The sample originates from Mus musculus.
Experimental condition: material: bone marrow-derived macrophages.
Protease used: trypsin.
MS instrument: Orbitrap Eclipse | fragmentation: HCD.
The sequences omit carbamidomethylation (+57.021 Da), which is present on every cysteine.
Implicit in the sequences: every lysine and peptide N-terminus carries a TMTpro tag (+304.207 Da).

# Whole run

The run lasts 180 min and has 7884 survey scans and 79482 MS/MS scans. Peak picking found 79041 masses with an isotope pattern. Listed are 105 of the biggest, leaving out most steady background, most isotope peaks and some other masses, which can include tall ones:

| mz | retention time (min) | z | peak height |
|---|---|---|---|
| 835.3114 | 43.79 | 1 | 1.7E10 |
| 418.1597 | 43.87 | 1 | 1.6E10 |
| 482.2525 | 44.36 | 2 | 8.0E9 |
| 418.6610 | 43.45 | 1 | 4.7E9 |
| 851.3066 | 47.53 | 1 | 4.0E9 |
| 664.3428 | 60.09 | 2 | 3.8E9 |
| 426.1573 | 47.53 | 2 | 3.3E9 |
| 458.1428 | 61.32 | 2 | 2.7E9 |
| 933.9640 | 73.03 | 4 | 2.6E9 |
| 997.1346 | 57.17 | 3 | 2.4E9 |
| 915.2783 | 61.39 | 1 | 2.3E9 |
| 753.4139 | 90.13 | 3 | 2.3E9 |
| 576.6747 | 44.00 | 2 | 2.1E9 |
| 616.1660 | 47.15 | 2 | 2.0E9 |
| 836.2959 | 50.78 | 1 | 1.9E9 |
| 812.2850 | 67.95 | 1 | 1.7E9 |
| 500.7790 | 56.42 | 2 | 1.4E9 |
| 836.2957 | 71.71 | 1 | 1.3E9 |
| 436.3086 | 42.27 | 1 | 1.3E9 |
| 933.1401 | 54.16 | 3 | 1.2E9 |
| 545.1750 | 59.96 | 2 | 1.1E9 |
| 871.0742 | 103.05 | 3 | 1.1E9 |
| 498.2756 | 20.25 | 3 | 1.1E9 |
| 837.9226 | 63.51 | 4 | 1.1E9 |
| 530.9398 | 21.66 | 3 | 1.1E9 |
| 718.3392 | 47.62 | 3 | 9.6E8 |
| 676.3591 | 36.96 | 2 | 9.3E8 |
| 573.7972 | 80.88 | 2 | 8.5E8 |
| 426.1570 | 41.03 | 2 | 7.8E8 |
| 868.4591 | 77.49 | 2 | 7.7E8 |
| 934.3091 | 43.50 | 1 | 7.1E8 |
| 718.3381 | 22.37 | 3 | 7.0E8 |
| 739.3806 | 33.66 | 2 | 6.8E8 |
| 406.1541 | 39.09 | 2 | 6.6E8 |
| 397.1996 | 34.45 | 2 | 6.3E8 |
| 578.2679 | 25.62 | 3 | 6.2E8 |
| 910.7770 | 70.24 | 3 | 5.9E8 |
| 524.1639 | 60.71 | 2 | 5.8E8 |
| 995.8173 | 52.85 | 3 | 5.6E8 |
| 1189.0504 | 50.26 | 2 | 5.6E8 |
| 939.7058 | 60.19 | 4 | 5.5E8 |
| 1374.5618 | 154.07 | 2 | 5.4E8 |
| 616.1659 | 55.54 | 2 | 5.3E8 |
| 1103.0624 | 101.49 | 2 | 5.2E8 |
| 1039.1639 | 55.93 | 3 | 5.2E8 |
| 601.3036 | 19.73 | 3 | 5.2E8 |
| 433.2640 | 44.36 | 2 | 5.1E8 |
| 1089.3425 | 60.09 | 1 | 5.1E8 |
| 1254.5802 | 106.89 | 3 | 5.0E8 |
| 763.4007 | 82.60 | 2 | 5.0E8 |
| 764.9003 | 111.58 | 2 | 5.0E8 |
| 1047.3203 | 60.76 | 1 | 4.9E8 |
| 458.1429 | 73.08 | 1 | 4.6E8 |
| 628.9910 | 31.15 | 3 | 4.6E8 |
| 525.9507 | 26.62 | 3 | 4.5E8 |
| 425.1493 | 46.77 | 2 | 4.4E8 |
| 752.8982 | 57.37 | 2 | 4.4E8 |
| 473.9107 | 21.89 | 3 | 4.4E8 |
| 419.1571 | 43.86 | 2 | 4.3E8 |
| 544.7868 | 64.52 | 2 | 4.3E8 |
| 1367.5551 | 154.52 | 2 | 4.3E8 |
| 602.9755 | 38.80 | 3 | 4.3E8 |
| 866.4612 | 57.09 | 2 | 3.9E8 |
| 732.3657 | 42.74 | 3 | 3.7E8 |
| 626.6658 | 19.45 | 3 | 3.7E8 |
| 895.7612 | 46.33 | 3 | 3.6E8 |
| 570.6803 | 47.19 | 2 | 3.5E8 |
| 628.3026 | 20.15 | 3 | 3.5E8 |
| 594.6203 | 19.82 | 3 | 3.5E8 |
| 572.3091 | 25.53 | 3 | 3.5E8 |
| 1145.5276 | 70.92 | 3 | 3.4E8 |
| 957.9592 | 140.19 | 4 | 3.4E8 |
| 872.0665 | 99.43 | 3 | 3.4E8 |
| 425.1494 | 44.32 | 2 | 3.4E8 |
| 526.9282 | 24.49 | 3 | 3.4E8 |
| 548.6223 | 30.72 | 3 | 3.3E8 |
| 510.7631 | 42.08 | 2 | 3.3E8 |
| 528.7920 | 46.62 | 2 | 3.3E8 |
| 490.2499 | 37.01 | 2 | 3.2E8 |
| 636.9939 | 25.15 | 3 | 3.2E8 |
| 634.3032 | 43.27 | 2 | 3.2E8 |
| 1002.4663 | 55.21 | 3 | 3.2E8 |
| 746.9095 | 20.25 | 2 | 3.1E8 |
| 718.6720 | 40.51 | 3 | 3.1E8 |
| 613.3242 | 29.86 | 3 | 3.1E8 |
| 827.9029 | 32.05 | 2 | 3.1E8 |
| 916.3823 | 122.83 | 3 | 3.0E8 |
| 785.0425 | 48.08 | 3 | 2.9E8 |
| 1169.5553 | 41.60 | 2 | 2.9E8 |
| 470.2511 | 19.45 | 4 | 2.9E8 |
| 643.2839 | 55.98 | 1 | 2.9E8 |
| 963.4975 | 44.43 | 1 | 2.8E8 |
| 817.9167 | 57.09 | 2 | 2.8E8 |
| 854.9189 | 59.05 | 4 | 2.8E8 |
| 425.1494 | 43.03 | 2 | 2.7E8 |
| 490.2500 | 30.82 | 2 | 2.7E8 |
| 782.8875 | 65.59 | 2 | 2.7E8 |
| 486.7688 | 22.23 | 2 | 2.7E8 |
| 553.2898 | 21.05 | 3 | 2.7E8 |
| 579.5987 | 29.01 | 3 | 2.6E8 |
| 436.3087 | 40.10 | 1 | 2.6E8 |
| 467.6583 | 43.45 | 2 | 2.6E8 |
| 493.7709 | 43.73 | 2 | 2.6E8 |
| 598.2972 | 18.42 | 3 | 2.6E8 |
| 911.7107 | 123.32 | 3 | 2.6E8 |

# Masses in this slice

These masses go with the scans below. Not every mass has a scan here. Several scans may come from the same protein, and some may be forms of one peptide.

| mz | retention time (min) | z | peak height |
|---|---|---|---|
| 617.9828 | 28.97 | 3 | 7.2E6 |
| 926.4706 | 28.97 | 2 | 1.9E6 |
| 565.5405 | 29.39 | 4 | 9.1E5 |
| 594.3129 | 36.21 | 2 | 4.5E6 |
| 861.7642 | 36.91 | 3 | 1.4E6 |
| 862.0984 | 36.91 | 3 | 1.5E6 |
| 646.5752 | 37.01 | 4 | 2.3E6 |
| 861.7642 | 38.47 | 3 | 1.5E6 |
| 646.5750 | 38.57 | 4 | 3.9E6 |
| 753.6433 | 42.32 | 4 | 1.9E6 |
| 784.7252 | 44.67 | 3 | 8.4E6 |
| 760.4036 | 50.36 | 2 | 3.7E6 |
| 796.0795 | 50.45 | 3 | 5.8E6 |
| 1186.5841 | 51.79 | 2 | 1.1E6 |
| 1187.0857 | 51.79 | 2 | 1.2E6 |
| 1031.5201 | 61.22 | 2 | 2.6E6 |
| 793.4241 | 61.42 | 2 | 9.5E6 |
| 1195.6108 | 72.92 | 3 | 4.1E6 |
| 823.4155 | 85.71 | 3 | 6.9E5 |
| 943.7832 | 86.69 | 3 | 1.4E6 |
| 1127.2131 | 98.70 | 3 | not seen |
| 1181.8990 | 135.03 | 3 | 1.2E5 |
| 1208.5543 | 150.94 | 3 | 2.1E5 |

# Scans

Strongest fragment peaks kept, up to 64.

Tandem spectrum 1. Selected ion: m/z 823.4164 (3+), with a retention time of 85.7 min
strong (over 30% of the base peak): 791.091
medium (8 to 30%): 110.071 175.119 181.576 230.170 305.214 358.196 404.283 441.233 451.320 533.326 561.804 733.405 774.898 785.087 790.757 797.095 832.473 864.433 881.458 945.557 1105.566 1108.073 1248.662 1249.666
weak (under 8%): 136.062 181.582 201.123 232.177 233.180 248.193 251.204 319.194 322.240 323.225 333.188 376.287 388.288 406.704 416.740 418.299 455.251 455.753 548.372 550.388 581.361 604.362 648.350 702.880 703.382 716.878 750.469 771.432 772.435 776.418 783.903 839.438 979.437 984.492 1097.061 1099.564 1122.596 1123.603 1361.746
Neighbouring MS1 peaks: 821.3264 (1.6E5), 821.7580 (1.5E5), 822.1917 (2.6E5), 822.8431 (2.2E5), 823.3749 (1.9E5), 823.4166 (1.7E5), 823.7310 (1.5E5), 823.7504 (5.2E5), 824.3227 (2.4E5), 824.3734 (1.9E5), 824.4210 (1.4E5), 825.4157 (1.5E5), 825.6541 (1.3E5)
First choice: VEAEVLSTDIQPS(ph)PERGTR
Assignment confidence: very high
Not ruled out: none close
Marked peaks: 175.119 is y1; 333.188 is y3; 358.196 is y6^2; 979.437 is y8; 404.283 is b1; 533.326 is b2; 604.362 is b3; 733.405 is b4; 832.473 is b5; 945.557 is b6; 1248.662 is b9; 1361.746 is b10; 881.458 is y8-H3PO4; 441.233 is y8-H3PO4^2; 1122.596 is y10-H3PO4; 561.804 is y10-H3PO4^2; 376.287 is a1; 790.757 is precursor-H3PO4^3; 305.214 is tag ion; 1123.603 is y10-H3PO4 iso1; 1249.666 is b9 iso1

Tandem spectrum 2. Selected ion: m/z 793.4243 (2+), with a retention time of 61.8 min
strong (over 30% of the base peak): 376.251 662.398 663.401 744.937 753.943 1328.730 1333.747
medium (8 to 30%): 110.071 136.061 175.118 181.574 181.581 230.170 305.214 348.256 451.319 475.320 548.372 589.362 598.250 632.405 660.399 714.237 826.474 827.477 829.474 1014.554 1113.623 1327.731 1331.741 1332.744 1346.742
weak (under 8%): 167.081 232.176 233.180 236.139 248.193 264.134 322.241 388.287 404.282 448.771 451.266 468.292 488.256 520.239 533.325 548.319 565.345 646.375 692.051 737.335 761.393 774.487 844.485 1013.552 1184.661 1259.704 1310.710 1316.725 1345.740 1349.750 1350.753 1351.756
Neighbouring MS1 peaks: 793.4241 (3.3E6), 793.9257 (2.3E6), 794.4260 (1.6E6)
First choice: AVGGAPS(ph)PPPPVR
Assignment confidence: very high
Not ruled out: none close
Marked peaks: 175.118 is y1; 468.292 is y4; 565.345 is y5; 662.398 is y6; 376.251 is b1; 475.320 is b2; 589.362 is b4; 660.399 is b5; 451.266 is y4-NH3; 548.319 is y5-NH3; 1013.552 is y11-H3PO4; 826.474 is b7-H3PO4; 348.256 is a1; 632.405 is a5; 305.214 is tag ion; 827.477 is b7-H3PO4 iso1

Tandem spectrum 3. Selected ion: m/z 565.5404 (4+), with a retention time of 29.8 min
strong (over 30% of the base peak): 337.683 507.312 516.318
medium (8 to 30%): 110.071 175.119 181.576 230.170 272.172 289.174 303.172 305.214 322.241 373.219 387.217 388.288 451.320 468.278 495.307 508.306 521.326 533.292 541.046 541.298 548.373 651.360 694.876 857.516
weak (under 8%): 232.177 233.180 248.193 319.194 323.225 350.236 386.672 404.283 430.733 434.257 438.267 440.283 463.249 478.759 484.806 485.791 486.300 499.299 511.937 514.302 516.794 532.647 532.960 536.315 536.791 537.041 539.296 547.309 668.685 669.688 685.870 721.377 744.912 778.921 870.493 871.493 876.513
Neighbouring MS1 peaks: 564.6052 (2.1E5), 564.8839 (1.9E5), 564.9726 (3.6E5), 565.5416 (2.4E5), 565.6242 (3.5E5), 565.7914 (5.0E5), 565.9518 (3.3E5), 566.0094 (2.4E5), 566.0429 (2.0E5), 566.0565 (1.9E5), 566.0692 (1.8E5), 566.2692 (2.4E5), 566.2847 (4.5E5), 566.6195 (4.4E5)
First choice: YHS(ph)VSTETPHERK
Assignment confidence: very high
Not ruled out: none close
Marked peaks: 451.320 is y1; 485.791 is y5^2; 536.315 is y6^2; 651.360 is y8^2; 694.876 is y9^2; 468.278 is b1; 303.172 is b2^2; 386.672 is b3^2; 685.870 is y9-H2O^2; 778.921 is y11-H3PO4^2; 337.683 is b3-H3PO4^2; 387.217 is b4-H3PO4^2; 430.733 is b5-H3PO4^2; 440.283 is a1; 541.046 is precursor-H3PO4^4; 110.071 is Imm-H; 305.214 is tag ion; 541.298 is precursor-H3PO4^4 iso1

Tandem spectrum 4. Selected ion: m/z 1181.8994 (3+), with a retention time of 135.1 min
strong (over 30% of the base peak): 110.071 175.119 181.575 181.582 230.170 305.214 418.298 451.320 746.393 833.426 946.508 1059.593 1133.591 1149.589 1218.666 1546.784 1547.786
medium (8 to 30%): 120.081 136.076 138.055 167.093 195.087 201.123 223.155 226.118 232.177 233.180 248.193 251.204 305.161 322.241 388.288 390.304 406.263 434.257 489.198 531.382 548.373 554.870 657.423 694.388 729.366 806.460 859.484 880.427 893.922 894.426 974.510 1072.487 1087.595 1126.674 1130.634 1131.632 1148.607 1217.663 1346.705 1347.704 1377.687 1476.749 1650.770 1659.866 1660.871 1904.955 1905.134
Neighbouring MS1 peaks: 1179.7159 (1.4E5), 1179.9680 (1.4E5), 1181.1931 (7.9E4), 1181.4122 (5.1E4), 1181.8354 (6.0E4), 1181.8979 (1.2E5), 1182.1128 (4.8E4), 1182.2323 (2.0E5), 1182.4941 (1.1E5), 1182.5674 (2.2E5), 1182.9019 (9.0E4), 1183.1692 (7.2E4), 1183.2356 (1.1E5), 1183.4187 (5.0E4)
First choice: LLGS(ph)SDDLSSDSEGHIAEESALLSPQQAFR
Assignment confidence: low
Not ruled out: LLGSS(ph)DDLSSDSEGHIAEESALLSPQQAFR - low
The peaks do not settle the modification site.
Marked peaks for the first candidate: 175.119 is y1; 746.393 is y6; 833.426 is y7; 946.508 is y8; 1059.593 is y9; 1130.634 is y10; 1217.663 is y11; 1346.705 is y12; 1546.784 is y14; 1659.866 is y15; 418.298 is b1; 531.382 is b2; 1072.487 is b7; 305.161 is y2-NH3; 729.366 is y6-NH3; 657.423 is b4-H3PO4; 859.484 is b6-H3PO4; 974.510 is b7-H3PO4; 1087.595 is b8-H3PO4; 893.922 is b15-H3PO4^2; 390.304 is a1; 167.093 is internal GH-CO; 195.087 is internal GH; 201.123 is internal LS; 226.118 is internal PQ; 110.071 is Imm-H; 120.081 is Imm-F; 305.214 is tag ion; 894.426 is b15-H3PO4^2 iso1; 1131.632 is y10 iso1; 1218.666 is y11 iso1; 1347.704 is y12 iso1; 1547.786 is y14 iso1; 1660.871 is y15 iso1

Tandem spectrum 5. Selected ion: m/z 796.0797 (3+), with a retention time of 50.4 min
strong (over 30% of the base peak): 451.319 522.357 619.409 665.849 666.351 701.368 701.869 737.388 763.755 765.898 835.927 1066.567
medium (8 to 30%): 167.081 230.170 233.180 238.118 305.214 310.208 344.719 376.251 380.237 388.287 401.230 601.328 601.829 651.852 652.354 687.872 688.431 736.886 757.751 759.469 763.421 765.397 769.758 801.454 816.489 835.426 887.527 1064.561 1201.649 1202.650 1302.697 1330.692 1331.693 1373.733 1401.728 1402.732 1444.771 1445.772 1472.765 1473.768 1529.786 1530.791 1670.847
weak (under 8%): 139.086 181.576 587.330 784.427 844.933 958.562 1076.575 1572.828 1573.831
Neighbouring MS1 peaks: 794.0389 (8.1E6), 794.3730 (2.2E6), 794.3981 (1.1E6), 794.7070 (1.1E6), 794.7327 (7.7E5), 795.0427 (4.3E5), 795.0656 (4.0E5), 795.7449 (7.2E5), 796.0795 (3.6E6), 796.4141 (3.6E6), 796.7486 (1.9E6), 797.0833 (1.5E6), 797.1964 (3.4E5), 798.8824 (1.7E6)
First choice: APRGDVTAEEAAGAS(ph)PAK
Assignment confidence: very high
Not ruled out: none close
Marked peaks: 451.319 is y1; 522.357 is y2; 619.409 is y3; 310.208 is y3^2; 376.251 is b1; 801.454 is b5; 401.230 is b5^2; 1201.649 is b9; 601.328 is b9^2; 1330.692 is b10; 665.849 is b10^2; 1401.728 is b11; 701.368 is b11^2; 1472.765 is b12; 736.886 is b12^2; 1529.786 is b13; 765.397 is b13^2; 688.431 is y4-H3PO4; 344.719 is y4-H3PO4^2; 759.469 is y5-H3PO4; 380.237 is y5-H3PO4^2; 816.489 is y6-H3PO4; 887.527 is y7-H3PO4; 958.562 is y8-H3PO4; 784.427 is b5-NH3; 835.426 is b15-H3PO4^2; 1302.697 is a10; 1373.733 is a11; 1444.771 is a12; 763.421 is precursor-H3PO4^3; 305.214 is tag ion; 601.829 is b9^2 iso1; 666.351 is b10^2 iso1; 701.869 is b11^2 iso1; 737.388 is b12^2 iso1; 765.898 is b13^2 iso1; 835.927 is b15-H3PO4^2 iso1; 1202.650 is b9 iso1; 1331.693 is b10 iso1; 1402.732 is b11 iso1; 1445.772 is a12 iso1; 1473.768 is b12 iso1; 1530.791 is b13 iso1

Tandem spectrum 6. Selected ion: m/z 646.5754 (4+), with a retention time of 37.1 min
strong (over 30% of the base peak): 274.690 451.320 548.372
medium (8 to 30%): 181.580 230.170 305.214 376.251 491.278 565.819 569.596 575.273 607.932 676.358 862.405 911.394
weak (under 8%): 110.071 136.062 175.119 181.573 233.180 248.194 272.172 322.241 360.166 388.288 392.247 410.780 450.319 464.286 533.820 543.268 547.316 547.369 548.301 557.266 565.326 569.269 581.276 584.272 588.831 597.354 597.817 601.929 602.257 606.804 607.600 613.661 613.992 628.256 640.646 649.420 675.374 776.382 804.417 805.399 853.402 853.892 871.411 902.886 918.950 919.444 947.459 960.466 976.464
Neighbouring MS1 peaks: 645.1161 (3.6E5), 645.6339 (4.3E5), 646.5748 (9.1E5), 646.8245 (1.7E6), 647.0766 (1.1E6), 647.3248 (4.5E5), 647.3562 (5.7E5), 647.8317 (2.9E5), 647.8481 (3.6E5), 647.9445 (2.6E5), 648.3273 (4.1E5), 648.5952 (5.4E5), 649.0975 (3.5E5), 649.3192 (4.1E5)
First choice: AN(deam)GQENGHVRS(ph)NGDLTPK
Assignment confidence: high
Not ruled out: none close
Marked peaks: 451.320 is y1; 548.372 is y2; 274.690 is y2^2; 649.420 is y3; 804.417 is y11^2; 376.251 is b1; 491.278 is b2; 548.301 is b3; 676.358 is b4; 805.399 is b5; 919.444 is b6; 976.464 is b7; 557.266 is b8^2; 606.804 is b9^2; 569.596 is b13^3; 911.394 is b14^2; 607.932 is b14^3; 776.382 is b12-H3PO4^2; 862.405 is b14-H3PO4^2; 902.886 is b14-NH3^2; 918.950 is b15-H3PO4^2; 110.071 is Imm-H; 305.214 is tag ion

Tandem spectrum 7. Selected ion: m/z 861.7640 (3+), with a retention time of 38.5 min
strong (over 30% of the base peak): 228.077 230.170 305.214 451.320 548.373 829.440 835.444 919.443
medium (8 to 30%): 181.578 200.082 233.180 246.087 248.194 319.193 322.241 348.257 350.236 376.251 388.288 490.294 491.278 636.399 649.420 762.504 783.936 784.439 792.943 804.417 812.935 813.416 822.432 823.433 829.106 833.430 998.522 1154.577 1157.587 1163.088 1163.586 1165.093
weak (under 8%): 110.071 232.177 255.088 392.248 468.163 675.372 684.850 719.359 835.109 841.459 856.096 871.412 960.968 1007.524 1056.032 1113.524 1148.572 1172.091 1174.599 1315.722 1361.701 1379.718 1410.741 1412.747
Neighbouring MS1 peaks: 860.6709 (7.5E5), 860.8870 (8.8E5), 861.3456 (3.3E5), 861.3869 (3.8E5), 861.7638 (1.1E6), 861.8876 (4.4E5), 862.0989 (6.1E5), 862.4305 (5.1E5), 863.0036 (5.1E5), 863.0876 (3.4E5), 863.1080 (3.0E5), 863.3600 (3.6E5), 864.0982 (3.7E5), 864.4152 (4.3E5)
Same neutral mass as scan 6, in a different charge state. A modification may sit on another residue here, which would move the fragments between the two sites. Recurring here: scan 6's b1, b6, y1, y2 and y3.
First choice: ANGQEN(deam)GHVRS(ph)NGDLTPK
Assignment confidence: high
Not ruled out: none close
Marked peaks: 451.320 is y1; 548.373 is y2; 649.420 is y3; 762.504 is y4; 376.251 is b1; 490.294 is b2; 675.372 is b4; 804.417 is b5; 919.443 is b6; 1113.524 is b8; 684.850 is b10^2; 783.936 is y12-H3PO4^2; 719.359 is b11-H3PO4^2; 348.257 is a1; 829.106 is precursor-H3PO4^3; 856.096 is precursor-NH3^3; 110.071 is Imm-H; 305.214 is tag ion; 784.439 is y12-H3PO4^2 iso1

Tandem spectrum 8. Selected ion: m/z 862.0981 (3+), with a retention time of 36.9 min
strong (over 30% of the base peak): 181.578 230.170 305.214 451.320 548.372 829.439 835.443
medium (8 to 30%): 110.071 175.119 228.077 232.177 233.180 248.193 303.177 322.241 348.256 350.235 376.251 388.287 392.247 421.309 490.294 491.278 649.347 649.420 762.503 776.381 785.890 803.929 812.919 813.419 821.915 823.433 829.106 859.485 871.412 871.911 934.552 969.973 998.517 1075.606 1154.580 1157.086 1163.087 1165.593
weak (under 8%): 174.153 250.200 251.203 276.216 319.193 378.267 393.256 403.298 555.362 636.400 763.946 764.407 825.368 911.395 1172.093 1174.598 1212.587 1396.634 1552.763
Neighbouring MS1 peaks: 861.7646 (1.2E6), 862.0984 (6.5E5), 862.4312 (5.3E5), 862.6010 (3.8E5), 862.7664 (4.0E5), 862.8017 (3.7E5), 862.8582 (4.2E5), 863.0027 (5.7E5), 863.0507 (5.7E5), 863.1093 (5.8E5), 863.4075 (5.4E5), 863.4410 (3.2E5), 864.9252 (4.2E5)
First choice: no confident match

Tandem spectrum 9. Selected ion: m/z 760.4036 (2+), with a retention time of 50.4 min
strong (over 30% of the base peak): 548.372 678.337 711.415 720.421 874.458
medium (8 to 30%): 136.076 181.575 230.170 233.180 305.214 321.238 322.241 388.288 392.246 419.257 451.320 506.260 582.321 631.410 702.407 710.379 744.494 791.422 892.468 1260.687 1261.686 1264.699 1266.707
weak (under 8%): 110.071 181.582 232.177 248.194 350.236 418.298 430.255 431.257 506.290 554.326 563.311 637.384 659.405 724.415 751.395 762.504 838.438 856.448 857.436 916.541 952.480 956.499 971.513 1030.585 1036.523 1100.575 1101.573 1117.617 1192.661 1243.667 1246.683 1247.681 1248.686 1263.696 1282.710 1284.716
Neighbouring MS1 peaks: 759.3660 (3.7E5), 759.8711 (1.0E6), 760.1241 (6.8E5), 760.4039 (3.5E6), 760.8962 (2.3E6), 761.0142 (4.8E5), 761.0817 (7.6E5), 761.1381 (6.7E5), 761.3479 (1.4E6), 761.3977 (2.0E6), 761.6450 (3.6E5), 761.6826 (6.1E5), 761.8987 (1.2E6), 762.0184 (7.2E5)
First choice: SNGDLT(ph)PK
Assignment confidence: very high
Not ruled out: none close
Marked peaks: 451.320 is y1; 548.372 is y2; 392.246 is b1; 506.290 is b2; 563.311 is b3; 678.337 is b4; 791.422 is b5; 631.410 is y3-H3PO4; 744.494 is y4-H3PO4; 916.541 is y6-H3PO4; 1030.585 is y7-H3PO4; 874.458 is b6-H3PO4; 971.513 is b7-H3PO4; 711.415 is precursor-H3PO4^2; 751.395 is precursor-H2O^2; 305.214 is tag ion

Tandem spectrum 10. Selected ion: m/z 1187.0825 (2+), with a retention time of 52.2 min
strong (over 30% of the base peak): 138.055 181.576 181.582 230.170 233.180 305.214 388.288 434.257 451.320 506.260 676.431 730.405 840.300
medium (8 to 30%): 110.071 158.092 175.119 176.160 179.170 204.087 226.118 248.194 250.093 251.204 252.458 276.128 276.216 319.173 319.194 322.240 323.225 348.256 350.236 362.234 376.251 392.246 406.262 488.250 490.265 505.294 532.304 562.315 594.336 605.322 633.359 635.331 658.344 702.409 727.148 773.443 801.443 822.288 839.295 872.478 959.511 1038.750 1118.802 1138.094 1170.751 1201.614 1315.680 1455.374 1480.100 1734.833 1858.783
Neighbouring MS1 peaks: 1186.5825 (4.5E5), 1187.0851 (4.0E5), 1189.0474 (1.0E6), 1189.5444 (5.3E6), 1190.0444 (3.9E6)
First choice: EAGPAAASPQESES(ph)PQK picked at isotope +1
Assignment confidence: moderate
Not ruled out: EAGPAAASPQES(ph)ESPQK picked at isotope +1 - very low
The peaks do not settle the modification site.
Marked peaks for the first candidate: 451.320 is y1; 676.431 is y3; 434.257 is b1; 505.294 is b2; 562.315 is b3; 730.405 is b5; 801.443 is b6; 872.478 is b7; 959.511 is b8; 1315.680 is y9-H3PO4; 658.344 is y9-H3PO4^2; 406.262 is a1; 702.409 is a5; 773.443 is a6; 226.118 is internal AGP; 305.214 is tag ion

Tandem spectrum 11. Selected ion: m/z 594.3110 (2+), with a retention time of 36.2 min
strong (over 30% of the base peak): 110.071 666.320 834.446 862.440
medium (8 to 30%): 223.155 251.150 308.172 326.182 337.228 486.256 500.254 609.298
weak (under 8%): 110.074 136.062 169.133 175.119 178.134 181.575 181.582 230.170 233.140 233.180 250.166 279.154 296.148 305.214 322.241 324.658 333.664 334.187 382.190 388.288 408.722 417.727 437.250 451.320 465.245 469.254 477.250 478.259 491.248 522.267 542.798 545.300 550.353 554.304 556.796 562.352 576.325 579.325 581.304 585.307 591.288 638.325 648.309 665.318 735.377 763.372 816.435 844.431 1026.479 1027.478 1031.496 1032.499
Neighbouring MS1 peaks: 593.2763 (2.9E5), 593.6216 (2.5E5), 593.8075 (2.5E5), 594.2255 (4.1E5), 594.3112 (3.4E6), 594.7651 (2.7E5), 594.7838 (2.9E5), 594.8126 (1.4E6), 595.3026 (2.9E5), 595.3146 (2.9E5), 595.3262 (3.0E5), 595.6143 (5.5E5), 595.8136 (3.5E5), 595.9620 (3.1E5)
First choice: no peptide assigned

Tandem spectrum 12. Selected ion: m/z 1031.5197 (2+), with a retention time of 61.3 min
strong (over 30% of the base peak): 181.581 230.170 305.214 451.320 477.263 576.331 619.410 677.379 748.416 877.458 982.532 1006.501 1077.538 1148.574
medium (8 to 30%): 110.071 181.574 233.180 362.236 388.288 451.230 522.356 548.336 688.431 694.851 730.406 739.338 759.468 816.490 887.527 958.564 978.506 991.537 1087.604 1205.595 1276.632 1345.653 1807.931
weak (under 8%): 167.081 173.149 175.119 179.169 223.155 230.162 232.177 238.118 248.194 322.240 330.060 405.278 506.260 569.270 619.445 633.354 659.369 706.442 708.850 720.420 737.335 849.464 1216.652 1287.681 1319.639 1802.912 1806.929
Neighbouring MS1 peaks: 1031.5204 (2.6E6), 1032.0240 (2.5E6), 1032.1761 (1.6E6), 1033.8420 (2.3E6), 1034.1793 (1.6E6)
Relative to scan 5, the neutral mass is about 324.19 Da lighter. Shared peaks include scan 5's y1, y2 and y3. Shifted by that mass: scan 5's b5 to 477.263 (b2 here), b9 to 877.458 (b6 here), b10 to 1006.501 (b7 here), b11 to 1077.538 (b8 here), b12 to 1148.574 (b9 here).
First choice: GDVTAEEAAGAS(ph)PAK
Assignment confidence: very high
Not ruled out: none close
Marked peaks: 451.320 is y1; 522.356 is y2; 619.410 is y3; 362.236 is b1; 477.263 is b2; 576.331 is b3; 677.379 is b4; 748.416 is b5; 877.458 is b6; 1006.501 is b7; 1077.538 is b8; 1148.574 is b9; 1205.595 is b10; 1276.632 is b11; 688.431 is y4-H3PO4; 759.468 is y5-H3PO4; 816.490 is y6-H3PO4; 887.527 is y7-H3PO4; 958.564 is y8-H3PO4; 1087.604 is y9-H3PO4; 1216.652 is y10-H3PO4; 1287.681 is y11-H3PO4; 659.369 is b4-H2O; 730.406 is b5-H2O; 1345.653 is b12-H3PO4; 548.336 is a3; 720.420 is a5; 849.464 is a6; 978.506 is a7; 982.532 is precursor-H3PO4^2; 305.214 is tag ion

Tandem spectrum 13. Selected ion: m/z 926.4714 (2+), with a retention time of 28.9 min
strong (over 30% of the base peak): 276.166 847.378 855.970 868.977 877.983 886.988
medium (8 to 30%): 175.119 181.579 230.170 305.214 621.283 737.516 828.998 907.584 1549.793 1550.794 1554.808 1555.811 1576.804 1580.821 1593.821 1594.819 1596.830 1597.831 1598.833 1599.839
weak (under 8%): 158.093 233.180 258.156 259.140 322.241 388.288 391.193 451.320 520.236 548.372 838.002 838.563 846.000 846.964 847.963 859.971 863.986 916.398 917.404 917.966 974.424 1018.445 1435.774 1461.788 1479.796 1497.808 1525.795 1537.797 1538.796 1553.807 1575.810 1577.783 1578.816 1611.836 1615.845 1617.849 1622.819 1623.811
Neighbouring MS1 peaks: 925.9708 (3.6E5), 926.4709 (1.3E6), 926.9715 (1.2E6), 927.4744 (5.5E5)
First choice: KTS(ph)PETEDTR
Assignment confidence: very high
Not ruled out: none close
Marked peaks: 175.119 is y1; 276.166 is y2; 391.193 is y3; 520.236 is y4; 621.283 is y5; 847.378 is y7; 737.516 is b1; 838.563 is b2; 158.093 is y1-NH3; 258.156 is y2-H2O; 259.140 is y2-NH3; 916.398 is y8-H3PO4; 907.584 is b3-H3PO4; 305.214 is tag ion; 917.404 is y8-H3PO4 iso1

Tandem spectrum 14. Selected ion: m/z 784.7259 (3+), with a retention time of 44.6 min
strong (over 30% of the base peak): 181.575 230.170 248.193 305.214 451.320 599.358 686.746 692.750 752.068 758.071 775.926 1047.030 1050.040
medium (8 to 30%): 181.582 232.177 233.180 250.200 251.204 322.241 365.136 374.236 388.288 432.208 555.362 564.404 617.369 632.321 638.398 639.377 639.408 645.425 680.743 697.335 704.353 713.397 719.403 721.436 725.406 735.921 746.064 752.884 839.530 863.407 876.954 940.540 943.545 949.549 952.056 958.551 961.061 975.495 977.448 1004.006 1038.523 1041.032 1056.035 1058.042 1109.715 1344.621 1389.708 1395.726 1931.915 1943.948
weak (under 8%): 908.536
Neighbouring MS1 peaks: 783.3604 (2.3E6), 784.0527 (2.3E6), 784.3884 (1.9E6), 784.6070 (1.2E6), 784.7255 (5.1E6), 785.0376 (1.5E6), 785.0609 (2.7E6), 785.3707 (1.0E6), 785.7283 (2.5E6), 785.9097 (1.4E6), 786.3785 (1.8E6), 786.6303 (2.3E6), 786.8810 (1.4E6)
First choice: S(ph)QSDSGEVNRNTELK
Assignment confidence: high
Not ruled out: none close
Marked peaks: 451.320 is y1; 564.404 is y2; 908.536 is y5; 639.377 is y8^2; 775.926 is y11^2; 876.954 is y13^2; 704.353 is b4-H3PO4; 977.448 is b7-H3PO4; 752.068 is precursor-H3PO4^3; 305.214 is tag ion

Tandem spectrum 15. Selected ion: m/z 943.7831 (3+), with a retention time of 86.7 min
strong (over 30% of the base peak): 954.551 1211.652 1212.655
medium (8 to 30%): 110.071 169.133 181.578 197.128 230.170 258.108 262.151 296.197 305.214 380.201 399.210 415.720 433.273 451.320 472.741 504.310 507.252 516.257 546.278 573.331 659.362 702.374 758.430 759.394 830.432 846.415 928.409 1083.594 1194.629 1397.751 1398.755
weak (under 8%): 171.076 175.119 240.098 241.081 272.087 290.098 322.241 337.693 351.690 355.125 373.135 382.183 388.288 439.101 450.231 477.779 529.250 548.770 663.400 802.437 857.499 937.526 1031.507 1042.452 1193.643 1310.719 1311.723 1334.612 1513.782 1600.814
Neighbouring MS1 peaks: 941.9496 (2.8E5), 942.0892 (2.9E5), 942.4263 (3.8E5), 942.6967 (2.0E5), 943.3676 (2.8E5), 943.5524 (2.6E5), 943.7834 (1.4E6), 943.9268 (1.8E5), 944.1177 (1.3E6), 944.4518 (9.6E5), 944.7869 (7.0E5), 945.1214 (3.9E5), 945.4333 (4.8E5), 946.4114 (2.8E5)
First choice: QAS(ph)EGANSTSDSVQEPVVLFHSR
Assignment confidence: very high
Not ruled out: none close
Marked peaks: 175.119 is y1; 262.151 is y2; 399.210 is y3; 546.278 is y4; 659.362 is y5; 758.430 is y6; 857.499 is y7; 954.551 is y8; 477.779 is y8^2; 1083.594 is y9; 1211.652 is y10; 1310.719 is y11; 1397.751 is y12; 433.273 is b1; 504.310 is b2; 928.409 is b6; 1042.452 is b7; 382.183 is y3-NH3; 529.250 is y4-NH3; 937.526 is y8-NH3; 1193.643 is y10-H2O; 1194.629 is y10-NH3; 573.331 is b3-H3PO4; 702.374 is b4-H3PO4; 759.394 is b5-H3PO4; 830.432 is b6-H3PO4; 1031.507 is b8-H3PO4; 1334.612 is b11-H3PO4; 169.133 is internal PV-CO; 197.128 is internal PV; 240.098 is internal QE-H2O; 258.108 is internal QE; 272.087 is internal SDS-H2O; 290.098 is internal SDS; 296.197 is internal PVV; 110.071 is Imm-H; 305.214 is tag ion; 1212.655 is y10 iso1; 1311.723 is y11 iso1; 1398.755 is y12 iso1

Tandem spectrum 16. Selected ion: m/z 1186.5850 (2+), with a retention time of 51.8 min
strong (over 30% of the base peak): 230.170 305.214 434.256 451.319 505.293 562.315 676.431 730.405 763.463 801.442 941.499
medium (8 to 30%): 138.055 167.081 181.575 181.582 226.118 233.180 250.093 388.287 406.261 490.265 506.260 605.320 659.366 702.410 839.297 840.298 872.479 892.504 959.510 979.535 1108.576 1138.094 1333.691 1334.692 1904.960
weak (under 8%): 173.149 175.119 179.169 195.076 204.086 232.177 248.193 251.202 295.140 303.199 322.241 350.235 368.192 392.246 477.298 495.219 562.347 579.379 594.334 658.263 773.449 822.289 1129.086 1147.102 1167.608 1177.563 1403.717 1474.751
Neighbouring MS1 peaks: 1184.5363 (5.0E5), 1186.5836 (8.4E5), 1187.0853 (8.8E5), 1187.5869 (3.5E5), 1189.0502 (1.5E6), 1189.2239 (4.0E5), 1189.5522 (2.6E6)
First choice: EAGPAAAS(ph)PQESESPQK
Assignment confidence: very high
Not ruled out: none close
Marked peaks: 451.319 is y1; 579.379 is y2; 676.431 is y3; 763.463 is y4; 892.504 is y5; 979.535 is y6; 1108.576 is y7; 1333.691 is y9; 434.256 is b1; 505.293 is b2; 562.315 is b3; 659.366 is b4; 730.405 is b5; 801.442 is b6; 872.479 is b7; 562.347 is y2-NH3; 941.499 is b8-H3PO4; 406.261 is a1; 477.298 is a2; 702.410 is a5; 773.449 is a6; 226.118 is internal PQ; 658.263 is internal PQESES; 305.214 is tag ion; 1334.692 is y9 iso1

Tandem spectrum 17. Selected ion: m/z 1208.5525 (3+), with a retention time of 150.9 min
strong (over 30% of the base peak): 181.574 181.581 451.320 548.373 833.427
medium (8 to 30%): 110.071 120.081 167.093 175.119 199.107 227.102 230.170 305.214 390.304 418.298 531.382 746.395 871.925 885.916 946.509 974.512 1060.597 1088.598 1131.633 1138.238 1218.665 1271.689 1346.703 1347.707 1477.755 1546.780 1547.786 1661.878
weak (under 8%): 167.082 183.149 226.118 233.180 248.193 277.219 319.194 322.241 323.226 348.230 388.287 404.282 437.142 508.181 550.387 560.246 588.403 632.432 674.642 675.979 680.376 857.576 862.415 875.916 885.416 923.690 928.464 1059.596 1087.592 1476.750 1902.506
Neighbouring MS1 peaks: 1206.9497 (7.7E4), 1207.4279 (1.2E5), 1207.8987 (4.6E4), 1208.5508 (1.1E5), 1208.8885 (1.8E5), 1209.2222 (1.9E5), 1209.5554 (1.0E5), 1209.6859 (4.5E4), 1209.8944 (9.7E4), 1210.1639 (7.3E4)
First choice: LLGSS(ph)DDLS(ph)SDSEGHIAEESALLSPQQAFR
Assignment confidence: very low
Not ruled out: LLGSS(ph)DDLSS(ph)DSEGHIAEESALLSPQQAFR - very low; LLGS(ph)SDDLS(ph)SDSEGHIAEESALLSPQQAFR - very low; LLGSS(ph)DDLSSDS(ph)EGHIAEESALLSPQQAFR - very low
The peaks do not settle the modification site.
Marked peaks for the first candidate: 175.119 is y1; 746.395 is y6; 833.427 is y7; 946.509 is y8; 1059.596 is y9; 1346.703 is y12; 1546.780 is y14; 418.298 is b1; 531.382 is b2; 588.403 is b3; 974.512 is b7-H3PO4; 1087.592 is b8-H3PO4; 390.304 is a1; 110.071 is Imm-H; 120.081 is Imm-F; 305.214 is tag ion; 1088.598 is b8-H3PO4 iso1; 1347.707 is y12 iso1; 1547.786 is y14 iso1

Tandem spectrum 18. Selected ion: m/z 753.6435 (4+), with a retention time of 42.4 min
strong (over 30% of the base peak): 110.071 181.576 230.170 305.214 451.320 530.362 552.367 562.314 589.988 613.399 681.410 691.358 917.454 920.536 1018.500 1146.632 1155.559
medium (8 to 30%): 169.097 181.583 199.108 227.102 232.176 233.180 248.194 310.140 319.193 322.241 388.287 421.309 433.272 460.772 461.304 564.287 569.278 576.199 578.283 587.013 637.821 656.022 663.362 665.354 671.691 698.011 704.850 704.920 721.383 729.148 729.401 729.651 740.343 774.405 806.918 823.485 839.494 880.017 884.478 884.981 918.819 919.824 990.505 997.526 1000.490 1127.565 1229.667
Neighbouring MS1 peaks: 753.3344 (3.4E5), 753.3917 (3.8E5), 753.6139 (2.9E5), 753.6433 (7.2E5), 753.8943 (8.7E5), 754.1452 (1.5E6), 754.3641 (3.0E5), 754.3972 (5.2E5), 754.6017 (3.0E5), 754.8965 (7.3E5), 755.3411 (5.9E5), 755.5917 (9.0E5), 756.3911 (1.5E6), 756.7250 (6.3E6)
First choice: QEEPETHPKT(ph)PEPAAETK
Assignment confidence: very high
Not ruled out: none close
Marked peaks: 451.320 is y1; 552.367 is y2; 681.410 is y3; 823.485 is y5; 920.536 is y6; 460.772 is y6^2; 1146.632 is y8; 997.526 is y12^2; 665.354 is y12^3; 774.405 is y15^3; 433.272 is b1; 562.314 is b2; 691.358 is b3; 917.454 is b5; 1018.500 is b6; 1155.559 is b7; 578.283 is b7^2; 698.011 is b12^3; 1229.667 is y9-H3PO4; 880.017 is y11-H3PO4^2; 1000.490 is b6-H2O; 569.278 is b7-H2O^2; 884.478 is b10-H3PO4^2; 663.362 is a3; 990.505 is a6; 1127.565 is a7; 729.148 is precursor-H3PO4^4; 169.097 is internal PA; 199.108 is internal EP-CO; 227.102 is internal EP; 530.362 is internal PK; 110.071 is Imm-H; 305.214 is tag ion; 729.401 is precursor-H3PO4^4 iso1; 729.651 is precursor-H3PO4^4 iso2; 884.981 is b10-H3PO4^2 iso1

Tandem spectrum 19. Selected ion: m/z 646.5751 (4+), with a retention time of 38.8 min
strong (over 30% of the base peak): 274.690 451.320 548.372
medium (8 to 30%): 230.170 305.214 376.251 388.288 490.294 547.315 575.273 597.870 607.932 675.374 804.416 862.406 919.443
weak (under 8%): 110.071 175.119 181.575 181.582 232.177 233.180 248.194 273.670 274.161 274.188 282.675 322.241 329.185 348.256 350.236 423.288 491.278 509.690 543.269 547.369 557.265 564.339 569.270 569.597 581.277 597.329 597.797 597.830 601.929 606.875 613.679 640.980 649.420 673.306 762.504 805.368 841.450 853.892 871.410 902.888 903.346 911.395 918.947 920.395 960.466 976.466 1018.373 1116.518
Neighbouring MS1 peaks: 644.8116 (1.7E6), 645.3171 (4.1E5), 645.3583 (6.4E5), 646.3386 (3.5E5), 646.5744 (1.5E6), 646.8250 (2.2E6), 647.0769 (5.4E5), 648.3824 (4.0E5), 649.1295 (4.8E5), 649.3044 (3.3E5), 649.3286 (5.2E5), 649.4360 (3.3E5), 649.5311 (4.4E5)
Same neutral mass as scan 7, in a different charge state and at about the same time. Shared peaks include scan 7's b2, b4, b5, b6, y1, y2, y3 and y4.
First choice: ANGQEN(deam)GHVRS(ph)NGDLTPK
Assignment confidence: high
Not ruled out: none close
Marked peaks: 451.320 is y1; 548.372 is y2; 274.690 is y2^2; 649.420 is y3; 762.504 is y4; 376.251 is b1; 490.294 is b2; 547.315 is b3; 675.374 is b4; 804.416 is b5; 919.443 is b6; 976.466 is b7; 557.265 is b8^2; 911.395 is b14^2; 607.932 is b14^3; 841.450 is y13-H3PO4^2; 597.797 is b9-H2O^2; 862.406 is b14-H3PO4^2; 902.888 is b14-NH3^2; 918.947 is b15-H3PO4^2; 348.256 is a1; 110.071 is Imm-H; 305.214 is tag ion

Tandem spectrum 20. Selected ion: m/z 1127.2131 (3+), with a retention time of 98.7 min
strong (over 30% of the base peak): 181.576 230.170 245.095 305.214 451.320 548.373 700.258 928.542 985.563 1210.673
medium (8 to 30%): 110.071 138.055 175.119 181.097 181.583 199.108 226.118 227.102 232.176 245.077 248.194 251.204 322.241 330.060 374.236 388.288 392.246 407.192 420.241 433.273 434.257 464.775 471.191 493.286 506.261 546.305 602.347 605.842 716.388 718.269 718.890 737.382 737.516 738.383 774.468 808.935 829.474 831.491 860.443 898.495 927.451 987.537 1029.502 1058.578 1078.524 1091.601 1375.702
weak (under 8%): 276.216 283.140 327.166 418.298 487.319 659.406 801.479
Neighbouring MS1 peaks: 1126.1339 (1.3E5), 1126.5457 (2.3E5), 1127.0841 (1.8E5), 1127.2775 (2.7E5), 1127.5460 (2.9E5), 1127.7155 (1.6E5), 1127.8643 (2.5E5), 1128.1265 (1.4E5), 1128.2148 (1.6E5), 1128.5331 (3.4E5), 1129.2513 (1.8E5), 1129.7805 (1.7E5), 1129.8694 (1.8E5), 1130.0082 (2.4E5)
First choice: S(ph)IDNISAATTDPEPM(ox)PEPQGPGPEPK
Assignment confidence: very high
Not ruled out: none close
Marked peaks: 451.320 is y1; 548.373 is y2; 774.468 is y4; 831.491 is y5; 928.542 is y6; 464.775 is y6^2; 985.563 is y7; 493.286 is y7^2; 1210.673 is y9; 605.842 is y9^2; 718.890 is y11^2; 927.451 is b5; 659.406 is y3-H2O; 487.319 is b2-H3PO4; 602.347 is b3-H3PO4; 716.388 is b4-H3PO4; 829.474 is b5-H3PO4; 987.537 is b7-H3PO4; 1058.578 is b8-H3PO4; 1375.702 is b11-H3PO4; 283.140 is internal PQG; 471.191 is internal PEPM(ox); 305.214 is tag ion

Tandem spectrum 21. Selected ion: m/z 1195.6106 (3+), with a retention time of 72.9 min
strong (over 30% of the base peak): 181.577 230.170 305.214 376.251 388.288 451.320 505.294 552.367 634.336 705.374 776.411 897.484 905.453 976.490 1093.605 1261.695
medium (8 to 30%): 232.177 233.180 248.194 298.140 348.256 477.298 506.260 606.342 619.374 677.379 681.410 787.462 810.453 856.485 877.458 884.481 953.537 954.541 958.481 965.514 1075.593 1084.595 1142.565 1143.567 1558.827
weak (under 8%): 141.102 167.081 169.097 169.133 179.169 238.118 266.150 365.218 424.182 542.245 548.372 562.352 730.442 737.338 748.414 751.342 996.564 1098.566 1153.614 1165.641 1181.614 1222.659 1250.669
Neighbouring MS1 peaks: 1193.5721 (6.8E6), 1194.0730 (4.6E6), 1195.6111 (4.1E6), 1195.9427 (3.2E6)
First choice: AEEAAEAPS(ph)PAGEKPAEPAPVSEETK
Assignment confidence: very high
Not ruled out: none close
Marked peaks: 451.320 is y1; 552.367 is y2; 681.410 is y3; 810.453 is y4; 897.484 is y5; 1093.605 is y7; 1261.695 is y9; 1558.827 is y12; 376.251 is b1; 505.294 is b2; 634.336 is b3; 705.374 is b4; 776.411 is b5; 905.453 is b6; 976.490 is b7; 1075.593 is y7-H2O; 958.481 is b7-H2O; 1142.565 is b9-H3PO4; 348.256 is a1; 477.298 is a2; 606.342 is a3; 677.379 is a4; 748.414 is a5; 877.458 is a6; 141.102 is internal AP-CO; 169.097 is internal AP; 266.150 is internal PAP; 298.140 is internal EAP; 365.218 is internal PAPV; 542.245 is internal PVSEE; 562.352 is internal EK; 619.374 is internal GEK; 730.442 is internal EKPA; 787.462 is internal PAGEK; 305.214 is tag ion; 1143.567 is b9-H3PO4 iso1

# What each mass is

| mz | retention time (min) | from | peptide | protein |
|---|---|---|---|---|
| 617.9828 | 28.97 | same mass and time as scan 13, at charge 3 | KTS(ph)PETEDTR | Spen |
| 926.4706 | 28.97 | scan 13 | KTS(ph)PETEDTR | Spen |
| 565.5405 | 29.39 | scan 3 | YHS(ph)VSTETPHERK | Tbc1d1 |
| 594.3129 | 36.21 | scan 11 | not assigned | - |
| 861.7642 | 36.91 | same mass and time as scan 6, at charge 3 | AN(deam)GQENGHVRS(ph)NGDLTPK | Marcksl1 |
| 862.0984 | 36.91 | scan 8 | not assigned | - |
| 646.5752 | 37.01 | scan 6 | AN(deam)GQENGHVRS(ph)NGDLTPK | Marcksl1 |
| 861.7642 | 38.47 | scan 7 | ANGQEN(deam)GHVRS(ph)NGDLTPK | Marcksl1 |
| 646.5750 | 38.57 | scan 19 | ANGQEN(deam)GHVRS(ph)NGDLTPK | Marcksl1 |
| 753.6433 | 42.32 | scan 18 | QEEPETHPKT(ph)PEPAAETK | Spen |
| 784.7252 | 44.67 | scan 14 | S(ph)QSDSGEVNRNTELK | Kdm5a |
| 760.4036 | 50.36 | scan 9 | SNGDLT(ph)PK | Marcksl1 |
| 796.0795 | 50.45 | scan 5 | APRGDVTAEEAAGAS(ph)PAK | Marcksl1 |
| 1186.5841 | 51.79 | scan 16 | EAGPAAAS(ph)PQESESPQK | Spen |
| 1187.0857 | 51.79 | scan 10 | EAGPAAASPQESES(ph)PQK picked at isotope +1 (site uncertain) | Spen |
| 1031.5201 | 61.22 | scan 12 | GDVTAEEAAGAS(ph)PAK | Marcksl1 |
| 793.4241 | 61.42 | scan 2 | AVGGAPS(ph)PPPPVR | Tbc1d10b |
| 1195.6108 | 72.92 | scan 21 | AEEAAEAPS(ph)PAGEKPAEPAPVSEETK | Spen |
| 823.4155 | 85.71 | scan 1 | VEAEVLSTDIQPS(ph)PERGTR | Kdm5a |
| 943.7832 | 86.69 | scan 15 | QAS(ph)EGANSTSDSVQEPVVLFHSR | Spen |
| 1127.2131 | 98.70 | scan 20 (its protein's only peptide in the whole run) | S(ph)IDNISAATTDPEPM(ox)PEPQGPGPEPK | Esyt3 (rests on one peptide) |
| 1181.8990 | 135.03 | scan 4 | LLGS(ph)SDDLSSDSEGHIAEESALLSPQQAFR (site uncertain) | Tbc1d1 |
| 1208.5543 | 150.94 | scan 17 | LLGSS(ph)DDLS(ph)SDSEGHIAEESALLSPQQAFR (only a guess) | Tbc1d1, if the peptide is right |

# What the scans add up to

- Scans 1 and 14: 2 peptides of Lysine-specific demethylase 5A (Kdm5a, Q3UXZ9). These scans cover residues 192-210 and 223-237 of its 1690 residues.
- Scans 3 and 4: 2 peptides of TBC1 domain family member 1 (Tbc1d1, E9Q6L4). These scans cover residues 427-456 and 490-502 of its 1033 residues. Scan 17 may belong here too.
- Scans 5, 6, 7, 9, 12 and 19: 4 peptides of MARCKS-related protein (Marcksl1, P28667). These scans cover residues 8-43 of its 200 residues.
- Scans 10, 13, 15, 16, 18 and 21: 5 peptides of Msx2-interacting protein (Spen, Q62504). These scans cover residues 1020-1029, 1579-1601, 1625-1642, 1674-1699 and 2121-2137 of its 3644 residues.